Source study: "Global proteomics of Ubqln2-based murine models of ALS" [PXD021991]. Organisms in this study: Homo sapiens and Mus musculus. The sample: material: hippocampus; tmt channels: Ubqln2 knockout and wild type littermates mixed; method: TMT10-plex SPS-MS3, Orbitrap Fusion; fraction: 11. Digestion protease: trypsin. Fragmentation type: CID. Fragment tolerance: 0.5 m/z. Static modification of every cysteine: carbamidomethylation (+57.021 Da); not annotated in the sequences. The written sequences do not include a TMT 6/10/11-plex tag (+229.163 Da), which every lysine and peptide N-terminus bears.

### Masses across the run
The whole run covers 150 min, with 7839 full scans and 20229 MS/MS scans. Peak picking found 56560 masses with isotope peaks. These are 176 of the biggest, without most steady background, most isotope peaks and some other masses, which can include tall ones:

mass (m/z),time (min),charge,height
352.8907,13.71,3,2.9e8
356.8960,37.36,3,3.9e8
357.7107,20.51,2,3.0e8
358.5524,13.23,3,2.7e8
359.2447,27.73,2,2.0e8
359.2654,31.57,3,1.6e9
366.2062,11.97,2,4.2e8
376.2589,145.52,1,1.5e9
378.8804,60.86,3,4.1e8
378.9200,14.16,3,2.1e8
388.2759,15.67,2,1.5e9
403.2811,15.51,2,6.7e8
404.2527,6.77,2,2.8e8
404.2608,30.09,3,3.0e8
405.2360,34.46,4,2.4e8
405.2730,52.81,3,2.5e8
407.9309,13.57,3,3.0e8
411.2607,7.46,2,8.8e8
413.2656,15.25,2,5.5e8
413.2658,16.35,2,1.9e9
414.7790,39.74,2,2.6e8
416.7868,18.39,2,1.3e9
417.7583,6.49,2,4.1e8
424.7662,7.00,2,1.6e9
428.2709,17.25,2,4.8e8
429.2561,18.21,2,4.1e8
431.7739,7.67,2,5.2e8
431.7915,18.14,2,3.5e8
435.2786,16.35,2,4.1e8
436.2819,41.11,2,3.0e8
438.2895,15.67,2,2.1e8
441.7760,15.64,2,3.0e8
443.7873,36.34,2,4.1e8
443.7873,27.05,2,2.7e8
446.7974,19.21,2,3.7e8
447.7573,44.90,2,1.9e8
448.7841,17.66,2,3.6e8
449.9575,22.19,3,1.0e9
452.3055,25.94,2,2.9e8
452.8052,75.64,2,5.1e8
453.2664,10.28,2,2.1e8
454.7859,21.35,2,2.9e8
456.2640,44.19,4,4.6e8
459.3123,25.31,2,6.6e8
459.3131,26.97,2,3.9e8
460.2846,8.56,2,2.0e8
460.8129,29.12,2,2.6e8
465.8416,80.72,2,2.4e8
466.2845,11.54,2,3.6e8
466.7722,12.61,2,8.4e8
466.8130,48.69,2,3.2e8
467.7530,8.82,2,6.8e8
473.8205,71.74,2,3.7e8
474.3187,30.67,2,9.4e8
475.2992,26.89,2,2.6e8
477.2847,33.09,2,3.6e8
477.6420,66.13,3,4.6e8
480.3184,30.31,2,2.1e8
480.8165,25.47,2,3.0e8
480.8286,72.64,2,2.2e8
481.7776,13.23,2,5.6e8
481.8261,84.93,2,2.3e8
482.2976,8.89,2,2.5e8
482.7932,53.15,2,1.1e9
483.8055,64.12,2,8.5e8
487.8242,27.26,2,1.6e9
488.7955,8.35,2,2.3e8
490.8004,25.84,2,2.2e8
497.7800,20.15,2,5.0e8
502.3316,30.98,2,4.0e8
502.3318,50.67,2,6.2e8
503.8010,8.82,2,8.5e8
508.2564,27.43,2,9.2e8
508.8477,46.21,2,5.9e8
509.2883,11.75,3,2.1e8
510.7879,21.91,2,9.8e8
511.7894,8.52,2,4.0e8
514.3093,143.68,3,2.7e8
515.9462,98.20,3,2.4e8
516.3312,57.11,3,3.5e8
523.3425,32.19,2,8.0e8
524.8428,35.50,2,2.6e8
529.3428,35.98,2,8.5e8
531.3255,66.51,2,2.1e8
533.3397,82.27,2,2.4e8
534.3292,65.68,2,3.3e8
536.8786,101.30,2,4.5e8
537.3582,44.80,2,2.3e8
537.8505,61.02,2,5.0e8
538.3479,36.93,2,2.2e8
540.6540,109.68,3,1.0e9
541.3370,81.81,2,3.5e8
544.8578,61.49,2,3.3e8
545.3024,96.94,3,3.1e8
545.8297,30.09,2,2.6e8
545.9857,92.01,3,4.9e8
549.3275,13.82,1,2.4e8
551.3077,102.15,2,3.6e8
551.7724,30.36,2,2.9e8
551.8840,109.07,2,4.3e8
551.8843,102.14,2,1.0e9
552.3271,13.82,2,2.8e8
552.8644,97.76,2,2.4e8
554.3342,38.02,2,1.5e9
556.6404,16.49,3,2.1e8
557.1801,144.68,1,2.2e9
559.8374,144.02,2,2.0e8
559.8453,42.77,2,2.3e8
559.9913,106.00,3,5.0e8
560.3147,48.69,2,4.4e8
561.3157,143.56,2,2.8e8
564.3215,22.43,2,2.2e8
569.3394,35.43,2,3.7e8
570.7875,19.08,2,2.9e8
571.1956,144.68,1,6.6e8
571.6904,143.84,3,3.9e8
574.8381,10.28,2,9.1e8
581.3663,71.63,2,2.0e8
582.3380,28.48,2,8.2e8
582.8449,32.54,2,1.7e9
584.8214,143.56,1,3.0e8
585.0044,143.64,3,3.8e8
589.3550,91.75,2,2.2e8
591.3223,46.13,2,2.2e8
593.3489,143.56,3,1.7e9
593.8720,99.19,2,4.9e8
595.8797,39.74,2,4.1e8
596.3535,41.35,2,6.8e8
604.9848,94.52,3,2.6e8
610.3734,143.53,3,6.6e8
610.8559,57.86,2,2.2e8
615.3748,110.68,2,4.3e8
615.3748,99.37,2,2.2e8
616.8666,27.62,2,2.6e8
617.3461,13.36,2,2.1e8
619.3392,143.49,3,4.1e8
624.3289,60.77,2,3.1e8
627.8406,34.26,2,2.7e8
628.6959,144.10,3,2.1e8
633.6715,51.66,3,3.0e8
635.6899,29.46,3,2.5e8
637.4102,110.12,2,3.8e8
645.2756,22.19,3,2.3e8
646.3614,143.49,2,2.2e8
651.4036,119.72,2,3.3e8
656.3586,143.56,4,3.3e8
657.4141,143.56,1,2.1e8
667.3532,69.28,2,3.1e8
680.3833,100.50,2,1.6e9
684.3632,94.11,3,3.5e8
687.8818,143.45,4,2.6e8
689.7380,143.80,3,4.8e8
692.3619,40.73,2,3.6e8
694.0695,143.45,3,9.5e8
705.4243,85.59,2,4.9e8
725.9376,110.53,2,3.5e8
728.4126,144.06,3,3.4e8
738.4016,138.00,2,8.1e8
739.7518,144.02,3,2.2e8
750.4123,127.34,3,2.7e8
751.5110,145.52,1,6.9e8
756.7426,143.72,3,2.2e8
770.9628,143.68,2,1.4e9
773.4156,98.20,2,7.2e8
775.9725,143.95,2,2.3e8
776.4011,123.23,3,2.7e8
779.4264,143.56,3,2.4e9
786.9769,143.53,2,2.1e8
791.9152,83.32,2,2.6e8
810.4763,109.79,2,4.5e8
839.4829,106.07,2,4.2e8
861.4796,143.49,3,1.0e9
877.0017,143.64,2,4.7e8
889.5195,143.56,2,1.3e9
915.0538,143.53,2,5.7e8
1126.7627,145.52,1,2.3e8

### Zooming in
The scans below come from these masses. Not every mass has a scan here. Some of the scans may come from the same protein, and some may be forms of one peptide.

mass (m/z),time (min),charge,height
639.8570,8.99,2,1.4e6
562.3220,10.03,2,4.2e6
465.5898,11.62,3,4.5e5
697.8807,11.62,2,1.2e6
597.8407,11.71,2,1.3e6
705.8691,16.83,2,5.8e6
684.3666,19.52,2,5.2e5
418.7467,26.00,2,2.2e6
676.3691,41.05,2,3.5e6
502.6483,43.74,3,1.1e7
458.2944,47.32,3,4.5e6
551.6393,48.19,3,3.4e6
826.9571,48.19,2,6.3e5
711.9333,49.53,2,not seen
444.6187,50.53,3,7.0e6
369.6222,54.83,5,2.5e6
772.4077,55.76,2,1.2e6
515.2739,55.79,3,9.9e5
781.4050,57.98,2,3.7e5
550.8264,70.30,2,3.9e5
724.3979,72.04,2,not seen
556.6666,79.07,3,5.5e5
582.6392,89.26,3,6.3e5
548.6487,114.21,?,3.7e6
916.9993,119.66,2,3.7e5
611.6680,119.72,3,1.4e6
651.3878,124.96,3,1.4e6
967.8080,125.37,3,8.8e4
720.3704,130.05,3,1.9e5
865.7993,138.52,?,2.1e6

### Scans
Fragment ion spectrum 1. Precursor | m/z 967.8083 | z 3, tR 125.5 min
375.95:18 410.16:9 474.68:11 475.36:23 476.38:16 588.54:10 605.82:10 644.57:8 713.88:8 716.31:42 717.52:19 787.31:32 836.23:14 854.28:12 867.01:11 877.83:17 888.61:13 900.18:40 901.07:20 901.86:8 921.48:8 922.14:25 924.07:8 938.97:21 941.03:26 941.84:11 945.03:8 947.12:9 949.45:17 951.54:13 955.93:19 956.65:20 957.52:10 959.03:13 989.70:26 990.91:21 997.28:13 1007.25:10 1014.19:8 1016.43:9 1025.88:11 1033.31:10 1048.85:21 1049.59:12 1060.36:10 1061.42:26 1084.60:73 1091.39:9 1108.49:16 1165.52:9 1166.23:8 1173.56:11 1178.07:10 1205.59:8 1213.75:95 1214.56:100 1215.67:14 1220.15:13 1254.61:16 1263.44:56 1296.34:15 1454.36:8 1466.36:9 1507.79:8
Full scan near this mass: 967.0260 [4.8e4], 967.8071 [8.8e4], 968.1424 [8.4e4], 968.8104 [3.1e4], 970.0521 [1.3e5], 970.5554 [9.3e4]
Leading candidate: TDDDAEAICSM[Oxidation]CNALTTAQIVK (confidence 99%)
Protein: Unconventional myosin-Va (Myo5a, Q99104)
Identified fragments:
375.95,y1
475.36,y2
716.31,y4
787.31,y5
888.61,y6
900.18,b14 2+
921.48,y14 2+
947.12,b7
956.65,b15 2+
989.70,y7
1007.25,b16 2+
1048.85,b17-H2O 2+
1060.36,b8
1084.60,b18-H2O 2+ or y8-H2O
1173.56,y9
1213.75,b20 2+
1254.61,b21-H2O 2+
1263.44,b21 2+
1454.36,b11

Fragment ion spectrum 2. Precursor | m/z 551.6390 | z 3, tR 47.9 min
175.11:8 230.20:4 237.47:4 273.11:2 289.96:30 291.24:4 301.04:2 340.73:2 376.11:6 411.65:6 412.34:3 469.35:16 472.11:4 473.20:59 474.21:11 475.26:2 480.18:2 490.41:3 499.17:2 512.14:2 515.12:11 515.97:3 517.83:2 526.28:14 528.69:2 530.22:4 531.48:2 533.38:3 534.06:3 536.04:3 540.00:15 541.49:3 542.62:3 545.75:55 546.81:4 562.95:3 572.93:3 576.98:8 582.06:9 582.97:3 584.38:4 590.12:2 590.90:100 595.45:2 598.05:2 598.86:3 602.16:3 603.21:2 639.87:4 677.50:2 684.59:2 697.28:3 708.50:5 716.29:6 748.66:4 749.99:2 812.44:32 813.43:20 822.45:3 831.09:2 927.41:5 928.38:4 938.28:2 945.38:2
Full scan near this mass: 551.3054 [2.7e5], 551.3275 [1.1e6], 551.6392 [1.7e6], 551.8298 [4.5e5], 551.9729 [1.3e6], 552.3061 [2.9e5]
Leading candidate: IHDINDNEPK (confidence 99%)
Protein: Cadherin-9 (Cdh9, P70407)
Identified fragments:
376.11,y1
411.65,b5 2+
469.35,b6 2+
473.20,y2
474.21,y2 M+1
480.18,b2
526.28,b7 2+
545.75,prec-H2O 3+
582.06,b8-H2O 2+ or b8-NH3 2+
590.90,b8 2+
602.16,y3
708.50,b4
716.29,y4
822.45,b5
945.38,y6

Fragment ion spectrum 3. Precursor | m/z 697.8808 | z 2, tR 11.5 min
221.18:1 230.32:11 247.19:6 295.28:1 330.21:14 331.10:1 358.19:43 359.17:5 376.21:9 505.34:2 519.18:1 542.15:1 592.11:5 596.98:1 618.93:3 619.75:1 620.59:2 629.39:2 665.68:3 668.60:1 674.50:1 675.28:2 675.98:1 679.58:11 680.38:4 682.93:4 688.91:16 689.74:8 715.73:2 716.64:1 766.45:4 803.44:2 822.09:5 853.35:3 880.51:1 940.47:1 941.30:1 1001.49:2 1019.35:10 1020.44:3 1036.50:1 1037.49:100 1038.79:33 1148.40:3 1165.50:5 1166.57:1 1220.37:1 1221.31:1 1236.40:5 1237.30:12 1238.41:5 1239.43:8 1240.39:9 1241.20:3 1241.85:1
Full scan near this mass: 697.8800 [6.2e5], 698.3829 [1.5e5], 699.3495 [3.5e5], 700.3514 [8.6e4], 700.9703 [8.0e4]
Leading candidate: QPSSSSSEK (confidence 99%)
Protein: Voltage-dependent N-type calcium channel subunit alpha-1B (Cacna1b, O55017)
Identified fragments:
330.21,a1
358.19,b1
376.21,y1
505.34,y2
592.11,y3
679.58,y4
680.38,y4 M+1
688.91,prec-H2O 2+
766.45,y5
803.44,b6
853.35,y6
1019.35,b8
1037.49,y8

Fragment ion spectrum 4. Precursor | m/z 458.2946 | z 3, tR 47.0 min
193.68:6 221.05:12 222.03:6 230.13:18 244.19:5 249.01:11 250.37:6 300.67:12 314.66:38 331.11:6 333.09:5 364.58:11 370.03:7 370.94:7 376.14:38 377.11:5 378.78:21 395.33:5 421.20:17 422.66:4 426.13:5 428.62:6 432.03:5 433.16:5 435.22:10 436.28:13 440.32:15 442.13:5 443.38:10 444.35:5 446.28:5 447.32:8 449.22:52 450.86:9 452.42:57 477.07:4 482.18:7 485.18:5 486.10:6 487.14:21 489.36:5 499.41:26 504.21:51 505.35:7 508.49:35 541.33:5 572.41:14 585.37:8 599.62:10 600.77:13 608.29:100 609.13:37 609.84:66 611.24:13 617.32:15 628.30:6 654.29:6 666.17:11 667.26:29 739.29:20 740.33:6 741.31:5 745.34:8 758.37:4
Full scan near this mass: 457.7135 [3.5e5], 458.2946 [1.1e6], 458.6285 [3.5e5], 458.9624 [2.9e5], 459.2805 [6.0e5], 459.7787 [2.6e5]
Leading candidate: RLEQIQK (confidence 95%); RIEQLQK (confidence 5%)
I/L variants: identical fragment masses.
Protein: Intersectin-2 (Itsn2, Q9Z0R6) (or a close relative)
Identified fragments, assuming the first:
314.66,b3 2+
376.14,y1
377.11,y1 M+1
378.78,b4 2+
435.22,b5 2+
452.42,prec-H2O 3+
487.14,y2-NH3
499.41,b6 2+ or b2
504.21,y2
505.35,y2 M+1
611.24,b3-NH3
617.32,y3
628.30,b3
745.34,y4

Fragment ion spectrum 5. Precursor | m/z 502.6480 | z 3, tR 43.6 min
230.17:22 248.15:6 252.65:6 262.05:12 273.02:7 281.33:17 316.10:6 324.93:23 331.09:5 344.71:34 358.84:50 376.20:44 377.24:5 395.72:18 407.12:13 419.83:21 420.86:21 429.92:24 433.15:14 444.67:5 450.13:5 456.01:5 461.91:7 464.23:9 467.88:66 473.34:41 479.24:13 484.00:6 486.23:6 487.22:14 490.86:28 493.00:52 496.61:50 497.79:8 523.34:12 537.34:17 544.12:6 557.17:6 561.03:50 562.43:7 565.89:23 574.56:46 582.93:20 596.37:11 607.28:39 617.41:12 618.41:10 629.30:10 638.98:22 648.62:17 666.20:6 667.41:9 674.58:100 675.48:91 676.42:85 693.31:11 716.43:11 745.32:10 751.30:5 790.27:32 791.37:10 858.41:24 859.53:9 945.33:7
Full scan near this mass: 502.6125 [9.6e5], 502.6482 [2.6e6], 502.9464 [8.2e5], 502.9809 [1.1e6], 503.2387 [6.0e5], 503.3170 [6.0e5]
Leading candidate: EKPPYGK (confidence 85%); SKSPSGQK (confidence 10%)
Another sequence also explains some of the peaks.
Identified fragments, assuming the first:
331.09,a1
358.84,b2 2+ or b1
376.20,y1
377.24,y1 M+1
395.72,y5 2+
407.12,b3 2+
433.15,y2
496.61,prec-H2O 3+
537.34,b5 2+
565.89,b6 2+
574.56,y6 2+
596.37,y3
693.31,y4
716.43,b2
790.27,y5
791.37,y5 M+1

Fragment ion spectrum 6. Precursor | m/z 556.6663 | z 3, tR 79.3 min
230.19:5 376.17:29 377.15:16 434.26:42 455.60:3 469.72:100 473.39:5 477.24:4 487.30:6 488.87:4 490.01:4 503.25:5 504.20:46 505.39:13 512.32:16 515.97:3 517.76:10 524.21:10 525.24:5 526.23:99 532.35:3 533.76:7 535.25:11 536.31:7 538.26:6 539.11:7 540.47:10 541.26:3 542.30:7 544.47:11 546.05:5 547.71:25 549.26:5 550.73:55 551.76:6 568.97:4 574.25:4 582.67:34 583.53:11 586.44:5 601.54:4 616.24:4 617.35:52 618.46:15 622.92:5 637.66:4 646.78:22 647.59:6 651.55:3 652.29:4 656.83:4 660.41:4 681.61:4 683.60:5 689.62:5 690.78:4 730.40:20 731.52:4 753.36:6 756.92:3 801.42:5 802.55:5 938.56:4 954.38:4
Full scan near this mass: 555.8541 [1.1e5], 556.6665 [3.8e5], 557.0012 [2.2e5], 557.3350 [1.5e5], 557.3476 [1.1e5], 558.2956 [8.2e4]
Leading candidate: GLSEHNALLQK (confidence 99%)
Protein: Voltage-dependent N-type calcium channel subunit alpha-1B (Cacna1b, O55017)
Identified fragments:
376.17,y1
434.26,b6 2+
469.72,b7 2+
504.20,y2
505.39,y2 M+1
526.23,b8 2+
550.73,prec-H2O 3+
582.67,b9 2+
616.24,b4
617.35,y3
618.46,y3 M+1
646.78,b10 2+
730.40,y4
731.52,y4 M+1
753.36,b5
801.42,y5

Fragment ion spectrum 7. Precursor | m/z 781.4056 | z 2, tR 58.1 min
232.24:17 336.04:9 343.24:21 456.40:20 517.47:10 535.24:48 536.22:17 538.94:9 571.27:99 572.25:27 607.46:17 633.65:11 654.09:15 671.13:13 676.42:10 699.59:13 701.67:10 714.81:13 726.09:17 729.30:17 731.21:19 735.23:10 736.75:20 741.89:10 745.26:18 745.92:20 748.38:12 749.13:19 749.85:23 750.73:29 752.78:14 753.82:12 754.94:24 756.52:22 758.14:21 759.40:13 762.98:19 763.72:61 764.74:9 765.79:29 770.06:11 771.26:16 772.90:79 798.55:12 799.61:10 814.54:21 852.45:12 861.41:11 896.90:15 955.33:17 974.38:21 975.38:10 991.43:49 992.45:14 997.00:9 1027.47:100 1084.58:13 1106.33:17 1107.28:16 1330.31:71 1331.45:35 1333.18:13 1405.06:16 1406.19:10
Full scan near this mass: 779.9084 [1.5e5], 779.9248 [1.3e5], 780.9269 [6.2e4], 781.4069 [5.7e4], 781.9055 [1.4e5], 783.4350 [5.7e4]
Leading candidate: LIDQVNDTSDGR (confidence 99%)
Protein: Katanin-interacting protein (Katnip, Q8C753)
Identified fragments:
232.24,y2
343.24,b1
456.40,b2
535.24,y5
536.22,y5 M+1
571.27,b3
572.25,b3 M+1
699.59,b4
798.55,b5
974.38,y9-NH3
975.38,y9-NH3 M+1
991.43,y9
992.45,y9 M+1
1027.47,b7
1106.33,y10

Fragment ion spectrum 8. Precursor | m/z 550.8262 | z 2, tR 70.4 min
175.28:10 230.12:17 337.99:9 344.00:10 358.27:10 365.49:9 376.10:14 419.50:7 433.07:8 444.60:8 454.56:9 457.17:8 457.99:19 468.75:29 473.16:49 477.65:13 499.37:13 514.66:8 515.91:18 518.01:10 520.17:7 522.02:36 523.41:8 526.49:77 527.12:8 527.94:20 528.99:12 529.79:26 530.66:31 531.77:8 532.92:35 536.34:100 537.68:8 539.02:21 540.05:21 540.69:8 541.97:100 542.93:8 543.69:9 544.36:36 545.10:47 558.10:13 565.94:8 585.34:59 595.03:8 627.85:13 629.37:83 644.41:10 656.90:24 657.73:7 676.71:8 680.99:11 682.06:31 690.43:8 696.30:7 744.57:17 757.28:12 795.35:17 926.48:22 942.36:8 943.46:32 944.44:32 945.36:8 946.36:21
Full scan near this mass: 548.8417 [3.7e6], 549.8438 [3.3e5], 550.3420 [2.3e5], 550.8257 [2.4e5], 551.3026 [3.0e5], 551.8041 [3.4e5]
Leading candidate: NLQPLMR (confidence 95%)
Protein: E3 ubiquitin-protein ligase RBBP6 (Rbbp6, P97868)
Identified fragments:
344.00,b1
457.17,b2
515.91,y4
541.97,prec-H2O 2+
585.34,b3
644.41,y5
682.06,b4
757.28,y6
795.35,b5
926.48,b6

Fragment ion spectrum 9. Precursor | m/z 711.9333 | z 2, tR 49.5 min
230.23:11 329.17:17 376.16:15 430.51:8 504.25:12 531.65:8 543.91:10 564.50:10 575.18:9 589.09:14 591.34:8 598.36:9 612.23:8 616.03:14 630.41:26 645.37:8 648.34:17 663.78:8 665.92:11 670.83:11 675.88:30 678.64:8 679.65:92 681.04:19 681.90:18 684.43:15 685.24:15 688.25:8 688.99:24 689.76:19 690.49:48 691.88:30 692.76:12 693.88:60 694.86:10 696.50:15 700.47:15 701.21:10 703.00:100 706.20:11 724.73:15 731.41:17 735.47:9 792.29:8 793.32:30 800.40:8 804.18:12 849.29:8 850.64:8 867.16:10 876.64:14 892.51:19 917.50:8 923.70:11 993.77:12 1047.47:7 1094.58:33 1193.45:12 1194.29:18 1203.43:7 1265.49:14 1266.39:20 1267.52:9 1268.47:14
Leading candidate: VTTVTSTQK (confidence 99%)
Protein: KAT8 regulatory NSL complex subunit 3 (Kansl3, A2RSY1)
Identified fragments:
329.17,b1
376.16,y1
504.25,y2
630.41,b4
703.00,prec-H2O 2+
731.41,b5
793.32,y5
800.40,b6-H2O
892.51,y6
1047.47,b8
1094.58,y8

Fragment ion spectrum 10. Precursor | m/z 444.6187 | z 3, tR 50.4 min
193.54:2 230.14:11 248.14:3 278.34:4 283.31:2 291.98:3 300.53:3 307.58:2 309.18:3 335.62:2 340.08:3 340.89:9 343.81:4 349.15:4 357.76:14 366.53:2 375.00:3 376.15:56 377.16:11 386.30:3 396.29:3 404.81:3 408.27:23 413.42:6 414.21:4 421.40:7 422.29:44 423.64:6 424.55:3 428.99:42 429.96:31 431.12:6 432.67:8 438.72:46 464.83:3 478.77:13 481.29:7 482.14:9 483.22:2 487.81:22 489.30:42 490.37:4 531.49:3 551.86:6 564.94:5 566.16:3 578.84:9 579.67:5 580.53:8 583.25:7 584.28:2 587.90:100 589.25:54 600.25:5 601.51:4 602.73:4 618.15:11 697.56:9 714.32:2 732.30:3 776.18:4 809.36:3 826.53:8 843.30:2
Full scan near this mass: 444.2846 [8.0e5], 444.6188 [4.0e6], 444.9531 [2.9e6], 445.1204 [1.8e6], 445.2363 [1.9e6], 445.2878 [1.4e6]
Leading candidate: RLTNELK (confidence 95%)
Protein: Tropomyosin 1, alpha (Tpm1, E9Q452)
Identified fragments:
357.76,b4 2+ or y4-H2O 2+
376.15,y1
377.16,y1 M+1
386.30,b1
408.27,y5-H2O 2+
422.29,b5 2+
438.72,prec-H2O 3+
478.77,b6 2+
481.29,b2-H2O
482.14,b2-NH3
483.22,b2-NH3 M+1
489.30,y2
490.37,y2 M+1
618.15,y3
732.30,y4
843.30,b5

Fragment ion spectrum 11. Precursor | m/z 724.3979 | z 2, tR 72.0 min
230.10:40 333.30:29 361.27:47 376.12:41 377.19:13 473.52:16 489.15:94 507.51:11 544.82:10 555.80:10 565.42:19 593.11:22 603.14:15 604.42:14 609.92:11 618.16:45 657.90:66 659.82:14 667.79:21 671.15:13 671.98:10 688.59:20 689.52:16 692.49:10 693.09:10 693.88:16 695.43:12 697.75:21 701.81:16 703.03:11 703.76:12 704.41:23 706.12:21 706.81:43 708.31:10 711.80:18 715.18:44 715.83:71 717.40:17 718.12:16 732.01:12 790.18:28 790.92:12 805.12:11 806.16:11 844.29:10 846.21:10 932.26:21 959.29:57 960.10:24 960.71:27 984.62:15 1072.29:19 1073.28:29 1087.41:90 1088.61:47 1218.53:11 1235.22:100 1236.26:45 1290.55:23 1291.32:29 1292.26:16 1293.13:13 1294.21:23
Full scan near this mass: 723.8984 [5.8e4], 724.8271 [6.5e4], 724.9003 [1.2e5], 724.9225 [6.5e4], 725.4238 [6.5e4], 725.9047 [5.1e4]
Leading candidate: MPAEGEDLK (confidence 98%)
Protein: Vascular endothelial growth factor receptor 1 (Flt1, P35969)
Identified fragments:
361.27,b1
376.12,y1
377.19,y1 M+1
489.15,y2
604.42,y3
790.18,y5
844.29,b6
959.29,b7
960.10,b7 M+1
1072.29,b8
1087.41,y8
1088.61,y8 M+1

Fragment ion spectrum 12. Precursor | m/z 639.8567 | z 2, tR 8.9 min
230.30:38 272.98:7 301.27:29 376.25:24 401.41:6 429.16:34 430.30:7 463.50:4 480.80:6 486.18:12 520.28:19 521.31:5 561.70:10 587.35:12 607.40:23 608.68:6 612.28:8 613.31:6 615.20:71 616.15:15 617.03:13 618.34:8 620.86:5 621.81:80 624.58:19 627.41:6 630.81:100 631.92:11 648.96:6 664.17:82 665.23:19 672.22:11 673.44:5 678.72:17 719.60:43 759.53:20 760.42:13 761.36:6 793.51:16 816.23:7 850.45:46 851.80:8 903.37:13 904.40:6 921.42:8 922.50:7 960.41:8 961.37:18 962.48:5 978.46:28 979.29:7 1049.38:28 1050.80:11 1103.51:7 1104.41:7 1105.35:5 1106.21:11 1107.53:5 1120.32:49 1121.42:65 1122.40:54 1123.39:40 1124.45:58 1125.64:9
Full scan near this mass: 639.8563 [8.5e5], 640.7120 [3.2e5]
Leading candidate: AQGEGSGSK (confidence 99%)
Protein: E3 ubiquitin-protein ligase ZNF598 (Znf598, Q80YR4)
Identified fragments:
301.27,b1
376.25,y1
401.41,a2
429.16,b2
430.30,b2 M+1
463.50,y2
486.18,b3
520.28,y3
521.31,y3 M+1
587.35,a4
607.40,y4
615.20,b4
616.15,b4 M+1
630.81,prec-H2O 2+
664.17,y5
665.23,y5 M+1
672.22,b5
759.53,b6
760.42,b6 M+1
793.51,y6
816.23,b7
850.45,y7
903.37,b8
904.40,b8 M+1
960.41,y8-H2O
961.37,y8-NH3
962.48,y8-NH3 M+1
978.46,y8
979.29,y8 M+1

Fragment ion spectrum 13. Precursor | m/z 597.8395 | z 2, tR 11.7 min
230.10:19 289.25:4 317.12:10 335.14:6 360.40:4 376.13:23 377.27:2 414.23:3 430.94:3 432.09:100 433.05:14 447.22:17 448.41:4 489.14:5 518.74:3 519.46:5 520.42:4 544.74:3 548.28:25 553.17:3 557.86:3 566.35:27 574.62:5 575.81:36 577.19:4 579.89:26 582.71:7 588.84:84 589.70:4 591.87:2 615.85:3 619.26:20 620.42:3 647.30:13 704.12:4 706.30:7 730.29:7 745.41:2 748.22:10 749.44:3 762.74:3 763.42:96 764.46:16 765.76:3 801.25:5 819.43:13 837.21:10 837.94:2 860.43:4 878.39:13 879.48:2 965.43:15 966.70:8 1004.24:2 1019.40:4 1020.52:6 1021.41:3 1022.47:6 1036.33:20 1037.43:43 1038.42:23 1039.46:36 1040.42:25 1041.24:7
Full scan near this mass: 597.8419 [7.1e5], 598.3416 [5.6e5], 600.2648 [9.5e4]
Leading candidate: SDGSATAK (confidence 99%)
Protein: E3 ubiquitin-protein ligase RBBP6 (Rbbp6, P97868)
Identified fragments:
289.25,a1
317.12,b1
376.13,y1
377.27,y1 M+1
414.23,b2-H2O
432.09,b2
433.05,b2 M+1
447.22,y2
448.41,y2 M+1
489.14,b3
548.28,y3
588.84,prec-H2O 2+
619.26,y4
620.42,y4 M+1
647.30,b5
706.30,y5
730.29,b6-H2O
745.41,y6-H2O
748.22,b6
763.42,y6
764.46,y6 M+1
801.25,b7-H2O
819.43,b7
860.43,y7-H2O
878.39,y7
879.48,y7 M+1

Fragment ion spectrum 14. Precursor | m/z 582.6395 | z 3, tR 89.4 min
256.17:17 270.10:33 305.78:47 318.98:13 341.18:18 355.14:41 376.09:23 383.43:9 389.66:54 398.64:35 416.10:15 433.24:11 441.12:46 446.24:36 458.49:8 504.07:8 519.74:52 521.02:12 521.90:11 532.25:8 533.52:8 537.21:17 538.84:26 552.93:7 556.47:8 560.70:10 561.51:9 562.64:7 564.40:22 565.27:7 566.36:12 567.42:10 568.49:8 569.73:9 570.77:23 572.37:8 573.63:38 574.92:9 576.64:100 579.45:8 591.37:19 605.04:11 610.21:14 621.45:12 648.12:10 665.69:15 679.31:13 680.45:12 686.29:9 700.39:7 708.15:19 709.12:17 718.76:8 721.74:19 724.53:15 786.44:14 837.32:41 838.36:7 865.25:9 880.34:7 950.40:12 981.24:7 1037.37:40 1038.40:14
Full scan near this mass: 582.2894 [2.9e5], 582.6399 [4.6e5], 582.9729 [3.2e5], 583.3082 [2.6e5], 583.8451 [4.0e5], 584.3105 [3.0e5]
Leading candidate: DGHAVSIEEYLQR (confidence 99%)
Protein: Zinc finger E-box-binding homeobox 2 (Zeb2, Q9R0G7)
Identified fragments:
270.10,b3 2+
305.78,b4 2+
355.14,b5 2+
389.66,b6-H2O 2+
398.64,b6 2+
416.10,y3
446.24,b7-H2O 2+
519.74,b8 2+ or y8 2+
521.02,b3-H2O
576.64,prec-H2O 3+
610.21,b4
665.69,b10 2+
708.15,y5
786.44,b12 2+
837.32,y6
838.36,y6 M+1
950.40,y7
1037.37,y8

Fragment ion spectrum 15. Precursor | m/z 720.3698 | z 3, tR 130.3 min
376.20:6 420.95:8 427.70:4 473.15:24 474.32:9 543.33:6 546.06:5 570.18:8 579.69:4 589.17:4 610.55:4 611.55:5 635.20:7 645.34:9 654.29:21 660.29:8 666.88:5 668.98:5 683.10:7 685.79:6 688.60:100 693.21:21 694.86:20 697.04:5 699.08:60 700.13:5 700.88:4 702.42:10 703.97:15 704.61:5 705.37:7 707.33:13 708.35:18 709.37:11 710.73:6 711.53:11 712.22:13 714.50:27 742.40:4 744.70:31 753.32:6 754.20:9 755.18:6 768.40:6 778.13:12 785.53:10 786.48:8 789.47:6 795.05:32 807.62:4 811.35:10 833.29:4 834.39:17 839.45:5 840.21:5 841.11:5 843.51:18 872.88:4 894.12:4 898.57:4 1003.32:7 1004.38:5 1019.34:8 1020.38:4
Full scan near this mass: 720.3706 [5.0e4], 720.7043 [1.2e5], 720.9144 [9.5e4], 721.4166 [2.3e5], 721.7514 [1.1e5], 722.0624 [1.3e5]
Leading candidate: no confident match

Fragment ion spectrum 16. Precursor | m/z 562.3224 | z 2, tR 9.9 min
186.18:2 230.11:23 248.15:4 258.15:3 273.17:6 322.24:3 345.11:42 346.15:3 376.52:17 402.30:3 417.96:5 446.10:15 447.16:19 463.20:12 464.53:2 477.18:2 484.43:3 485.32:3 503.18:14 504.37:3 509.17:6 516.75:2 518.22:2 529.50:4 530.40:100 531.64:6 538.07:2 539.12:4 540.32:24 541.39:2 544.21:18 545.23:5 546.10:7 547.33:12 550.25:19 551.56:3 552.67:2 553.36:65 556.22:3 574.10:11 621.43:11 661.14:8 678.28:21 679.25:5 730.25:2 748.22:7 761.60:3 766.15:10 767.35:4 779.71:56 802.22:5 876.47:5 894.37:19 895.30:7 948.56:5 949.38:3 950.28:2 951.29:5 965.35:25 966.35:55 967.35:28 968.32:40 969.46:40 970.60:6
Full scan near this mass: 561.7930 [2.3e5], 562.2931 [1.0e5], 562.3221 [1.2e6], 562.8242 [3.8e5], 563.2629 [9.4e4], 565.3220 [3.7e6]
Leading candidate: DTGASSK (confidence 99%)
Protein: RNA-binding protein 10 (Rbm10, Q99KG3)
Identified fragments:
345.11,b1
446.10,b2
463.20,y2
503.18,b3
504.37,b3 M+1
550.25,y3
553.36,prec-H2O 2+
556.22,b4-H2O
574.10,b4
621.43,y4
678.28,y5
679.25,y5 M+1
730.25,b6-H2O
748.22,b6
779.71,y6

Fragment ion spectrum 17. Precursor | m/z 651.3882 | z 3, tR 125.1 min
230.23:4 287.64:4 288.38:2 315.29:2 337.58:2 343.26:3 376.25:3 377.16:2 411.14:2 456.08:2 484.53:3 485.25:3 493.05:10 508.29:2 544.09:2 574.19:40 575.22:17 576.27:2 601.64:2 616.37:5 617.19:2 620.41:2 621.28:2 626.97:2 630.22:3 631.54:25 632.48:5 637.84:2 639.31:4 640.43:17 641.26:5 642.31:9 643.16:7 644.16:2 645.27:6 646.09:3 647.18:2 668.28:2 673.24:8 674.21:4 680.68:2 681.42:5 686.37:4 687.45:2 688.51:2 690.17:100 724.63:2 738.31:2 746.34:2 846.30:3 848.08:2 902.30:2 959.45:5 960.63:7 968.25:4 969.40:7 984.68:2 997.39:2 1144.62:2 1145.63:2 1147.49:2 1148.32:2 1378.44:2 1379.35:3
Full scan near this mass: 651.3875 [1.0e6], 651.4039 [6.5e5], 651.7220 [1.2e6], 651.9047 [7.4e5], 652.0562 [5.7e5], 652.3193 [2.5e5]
Leading candidate: LSPDPQTPTLVPTK (confidence 90%)
Protein: Microtubule-associated serine/threonine-protein kinase 1 (Mast1, Q9R1L5)
Identified fragments:
287.64,y3 2+
343.26,b1
376.25,y1
493.05,y7 2+
574.19,y3
575.22,y3 M+1
631.54,b10-H2O 2+
640.43,b10 2+
642.31,b4
673.24,y4
674.21,y4 M+1
690.17,b11 2+
968.25,b7

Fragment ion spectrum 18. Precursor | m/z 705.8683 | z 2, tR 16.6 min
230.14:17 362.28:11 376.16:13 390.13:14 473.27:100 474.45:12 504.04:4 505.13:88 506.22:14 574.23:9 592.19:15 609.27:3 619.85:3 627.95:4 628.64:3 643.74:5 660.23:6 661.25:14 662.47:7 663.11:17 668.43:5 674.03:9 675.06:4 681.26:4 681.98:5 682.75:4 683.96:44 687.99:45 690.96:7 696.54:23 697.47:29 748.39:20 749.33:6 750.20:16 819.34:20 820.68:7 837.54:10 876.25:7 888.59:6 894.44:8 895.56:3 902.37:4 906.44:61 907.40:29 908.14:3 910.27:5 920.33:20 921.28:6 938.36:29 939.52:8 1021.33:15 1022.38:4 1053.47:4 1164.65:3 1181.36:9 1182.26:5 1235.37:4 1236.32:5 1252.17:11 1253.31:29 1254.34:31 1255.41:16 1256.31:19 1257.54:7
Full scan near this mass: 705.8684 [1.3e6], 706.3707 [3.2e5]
Leading candidate: CDSASSTPK (confidence 99%)
Protein: Rap1 GTPase-activating protein 2 (Rap1gap2, Q5SVL6)
Identified fragments:
376.16,y1
390.13,b1
473.27,y2
474.45,y2 M+1
505.13,b2
506.22,b2 M+1
574.23,y3 or b3-H2O
592.19,b3
661.25,y4
663.11,b4
748.39,y5
749.33,y5 M+1
750.20,b5
819.34,y6 or b6-H2O
906.44,y7
907.40,y7 M+1
910.27,a7
920.33,b7-H2O
921.28,b7-H2O M+1
938.36,b7
939.52,b7 M+1
1021.33,y8
1022.38,y8 M+1

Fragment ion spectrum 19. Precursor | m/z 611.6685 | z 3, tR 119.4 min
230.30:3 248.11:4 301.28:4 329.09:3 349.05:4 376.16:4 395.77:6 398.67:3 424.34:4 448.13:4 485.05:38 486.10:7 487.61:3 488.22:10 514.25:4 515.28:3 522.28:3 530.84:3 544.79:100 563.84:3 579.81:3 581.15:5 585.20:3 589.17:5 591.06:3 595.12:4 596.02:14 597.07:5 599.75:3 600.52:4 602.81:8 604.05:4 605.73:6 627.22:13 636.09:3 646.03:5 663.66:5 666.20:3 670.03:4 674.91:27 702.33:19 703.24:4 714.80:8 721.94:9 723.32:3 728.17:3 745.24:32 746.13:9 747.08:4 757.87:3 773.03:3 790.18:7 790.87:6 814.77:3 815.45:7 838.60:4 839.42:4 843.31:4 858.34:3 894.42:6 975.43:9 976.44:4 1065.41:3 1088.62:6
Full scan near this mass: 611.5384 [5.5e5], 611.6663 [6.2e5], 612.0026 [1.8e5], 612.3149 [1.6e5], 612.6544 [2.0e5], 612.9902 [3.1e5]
Leading candidate: GQLVYGQLMEPVNR (confidence 90%)
Protein: Protein FAM171B (Fam171b, Q14CH0)
Identified fragments:
485.05,y4
486.10,y4 M+1
488.22,b7 2+
522.28,y9 2+
544.79,b8 2+
596.02,y5-H2O
597.07,y5-H2O M+1
627.22,b4
674.91,b10 2+
714.80,b11-H2O 2+ or b11-NH3 2+
745.24,y6
746.13,y6 M+1
858.34,y7
975.43,b7
976.44,b7 M+1
1088.62,b8

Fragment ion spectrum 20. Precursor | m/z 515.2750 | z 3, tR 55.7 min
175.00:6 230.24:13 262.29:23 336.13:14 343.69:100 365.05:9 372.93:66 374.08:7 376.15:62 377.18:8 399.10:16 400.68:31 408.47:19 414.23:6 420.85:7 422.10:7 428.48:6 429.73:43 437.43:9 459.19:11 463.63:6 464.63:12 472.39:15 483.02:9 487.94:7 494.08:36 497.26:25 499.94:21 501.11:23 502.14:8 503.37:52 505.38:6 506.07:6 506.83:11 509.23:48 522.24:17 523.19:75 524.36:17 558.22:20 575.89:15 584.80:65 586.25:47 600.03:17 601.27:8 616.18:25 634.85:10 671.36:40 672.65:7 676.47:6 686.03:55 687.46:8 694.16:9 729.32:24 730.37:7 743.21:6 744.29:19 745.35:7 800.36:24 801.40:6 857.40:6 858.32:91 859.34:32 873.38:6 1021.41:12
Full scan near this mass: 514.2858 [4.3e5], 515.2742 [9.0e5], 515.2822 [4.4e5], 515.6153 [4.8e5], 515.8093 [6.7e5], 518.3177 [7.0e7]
Leading candidate: LEQEEYM[Oxidation]K (confidence 99%)
Protein: Unconventional myosin-Va (Myo5a, Q99104) (or a close relative)
Identified fragments:
262.29,y2 2+
343.69,y3 2+
365.05,b4 2+
376.15,y1
377.18,y1 M+1
399.10,y4-H2O 2+
408.47,y4 2+
420.85,b5-H2O 2+
429.73,b5 2+
463.63,y5-H2O 2+
509.23,prec-H2O 3+
523.19,y2
524.36,y2 M+1
575.89,b7-H2O 2+
584.80,b7 2+
729.32,b4
730.37,b4 M+1
858.32,b5
859.34,b5 M+1
1021.41,b6

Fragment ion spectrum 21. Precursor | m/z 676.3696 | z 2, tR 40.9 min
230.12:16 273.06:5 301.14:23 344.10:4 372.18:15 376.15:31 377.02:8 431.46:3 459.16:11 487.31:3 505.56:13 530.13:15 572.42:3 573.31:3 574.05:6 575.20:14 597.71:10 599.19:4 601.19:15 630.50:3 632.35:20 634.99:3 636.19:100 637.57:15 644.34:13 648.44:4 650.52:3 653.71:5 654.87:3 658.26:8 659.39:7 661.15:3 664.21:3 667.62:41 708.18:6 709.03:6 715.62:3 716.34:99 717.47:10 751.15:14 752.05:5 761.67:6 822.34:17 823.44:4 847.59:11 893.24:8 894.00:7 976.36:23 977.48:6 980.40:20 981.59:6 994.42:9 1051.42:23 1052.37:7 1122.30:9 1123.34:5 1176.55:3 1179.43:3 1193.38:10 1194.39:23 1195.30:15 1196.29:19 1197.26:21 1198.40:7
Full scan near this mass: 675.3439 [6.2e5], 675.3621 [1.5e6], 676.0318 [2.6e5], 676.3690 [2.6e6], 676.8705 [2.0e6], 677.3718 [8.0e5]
Leading candidate: AASAADMEK (confidence 99%)
Protein: Brain-enriched guanylate kinase-associated (Begain, F8WIG2)
Identified fragments:
273.06,a1
301.14,b1
344.10,a2
372.18,b2
376.15,y1
377.02,y1 M+1
459.16,b3
487.31,y2-H2O
530.13,b4
573.31,a5
601.19,b5
636.19,y3
667.62,prec-H2O 2+
716.34,b6
717.47,b6 M+1
751.15,y4
752.05,y4 M+1
822.34,y5
823.44,y5 M+1
893.24,y6
976.36,b8
977.48,b8 M+1
980.40,y7
981.59,y7 M+1
1051.42,y8
1052.37,y8 M+1

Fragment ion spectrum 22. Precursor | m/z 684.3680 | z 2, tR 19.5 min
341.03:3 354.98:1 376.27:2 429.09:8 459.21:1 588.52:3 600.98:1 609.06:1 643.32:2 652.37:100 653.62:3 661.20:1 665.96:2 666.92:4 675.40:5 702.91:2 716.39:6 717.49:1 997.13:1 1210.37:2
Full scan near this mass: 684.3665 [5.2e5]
Relative to scan 21, this peptide measures about 16.00 Da heavier. The peaks in common include that scan's b6 and y1. Shifted by that mass: that scan's y3 to 652.37.
Leading candidate: AASAADM[Oxidation]EK (confidence 85%)
Protein: Brain-enriched guanylate kinase-associated (Begain, F8WIG2)
Identified fragments:
376.27,y1
652.37,y3
675.40,prec-H2O 2+
716.39,b6
717.49,b6 M+1

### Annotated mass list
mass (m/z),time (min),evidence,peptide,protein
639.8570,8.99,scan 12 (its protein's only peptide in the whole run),AQGEGSGSK,Znf598 (rests on one peptide)
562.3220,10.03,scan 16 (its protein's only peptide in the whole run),DTGASSK,Rbm10 (rests on one peptide)
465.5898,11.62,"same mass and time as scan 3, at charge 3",QPSSSSSEK,Cacna1b
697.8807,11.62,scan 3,QPSSSSSEK,Cacna1b
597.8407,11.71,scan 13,SDGSATAK,Rbbp6
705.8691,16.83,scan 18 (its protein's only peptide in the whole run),CDSASSTPK,Rap1gap2 (rests on one peptide)
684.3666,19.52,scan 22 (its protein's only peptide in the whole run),AASAADM[Oxidation]EK,Begain (rests on one peptide)
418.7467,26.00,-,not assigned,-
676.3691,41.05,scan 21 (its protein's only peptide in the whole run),AASAADMEK,Begain (rests on one peptide)
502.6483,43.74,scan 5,EKPPYGK,-
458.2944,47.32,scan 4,RLEQIQK,Itsn2 (or a close relative)
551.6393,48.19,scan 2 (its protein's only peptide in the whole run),IHDINDNEPK,Cdh9 (rests on one peptide)
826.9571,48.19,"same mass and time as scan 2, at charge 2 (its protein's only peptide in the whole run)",IHDINDNEPK,Cdh9 (rests on one peptide)
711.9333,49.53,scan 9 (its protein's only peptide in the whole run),VTTVTSTQK,Kansl3 (rests on one peptide)
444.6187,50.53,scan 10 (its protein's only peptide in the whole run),RLTNELK,Tpm1 (rests on one peptide)
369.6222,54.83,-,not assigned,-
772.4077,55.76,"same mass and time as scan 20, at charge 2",LEQEEYM[Oxidation]K,Myo5a (or a close relative)
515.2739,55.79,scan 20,LEQEEYM[Oxidation]K,Myo5a (or a close relative)
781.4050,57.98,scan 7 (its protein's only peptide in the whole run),LIDQVNDTSDGR,Katnip (rests on one peptide)
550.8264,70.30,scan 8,NLQPLMR,Rbbp6
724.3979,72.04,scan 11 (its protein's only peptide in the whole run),MPAEGEDLK,Flt1 (rests on one peptide)
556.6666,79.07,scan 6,GLSEHNALLQK,Cacna1b
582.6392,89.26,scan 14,DGHAVSIEEYLQR,Zeb2
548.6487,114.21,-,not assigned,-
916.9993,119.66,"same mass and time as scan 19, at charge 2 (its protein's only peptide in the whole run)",GQLVYGQLMEPVNR,Fam171b (rests on one peptide)
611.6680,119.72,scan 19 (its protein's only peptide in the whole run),GQLVYGQLMEPVNR,Fam171b (rests on one peptide)
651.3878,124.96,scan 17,LSPDPQTPTLVPTK,Mast1
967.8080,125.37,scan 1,TDDDAEAICSM[Oxidation]CNALTTAQIVK,Myo5a
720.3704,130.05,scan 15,not assigned,-
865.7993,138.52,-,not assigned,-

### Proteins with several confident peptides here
- Scans 1 and 20: 2 peptides of Unconventional myosin-Va (Myo5a, Q99104). These scans cover residues 472-479 and 1758-1779 of its 1853 residues. 1 of the peptides could also come from a close relative.
- Scans 3 and 6: 2 peptides of Voltage-dependent N-type calcium channel subunit alpha-1B (Cacna1b, O55017). These scans cover residues 2104-2112 and 2219-2229 of its 2327 residues.
- Scans 8 and 13: 2 peptides of E3 ubiquitin-protein ligase RBBP6 (Rbbp6, P97868). These scans cover residues 354-360 and 1024-1031 of its 1790 residues.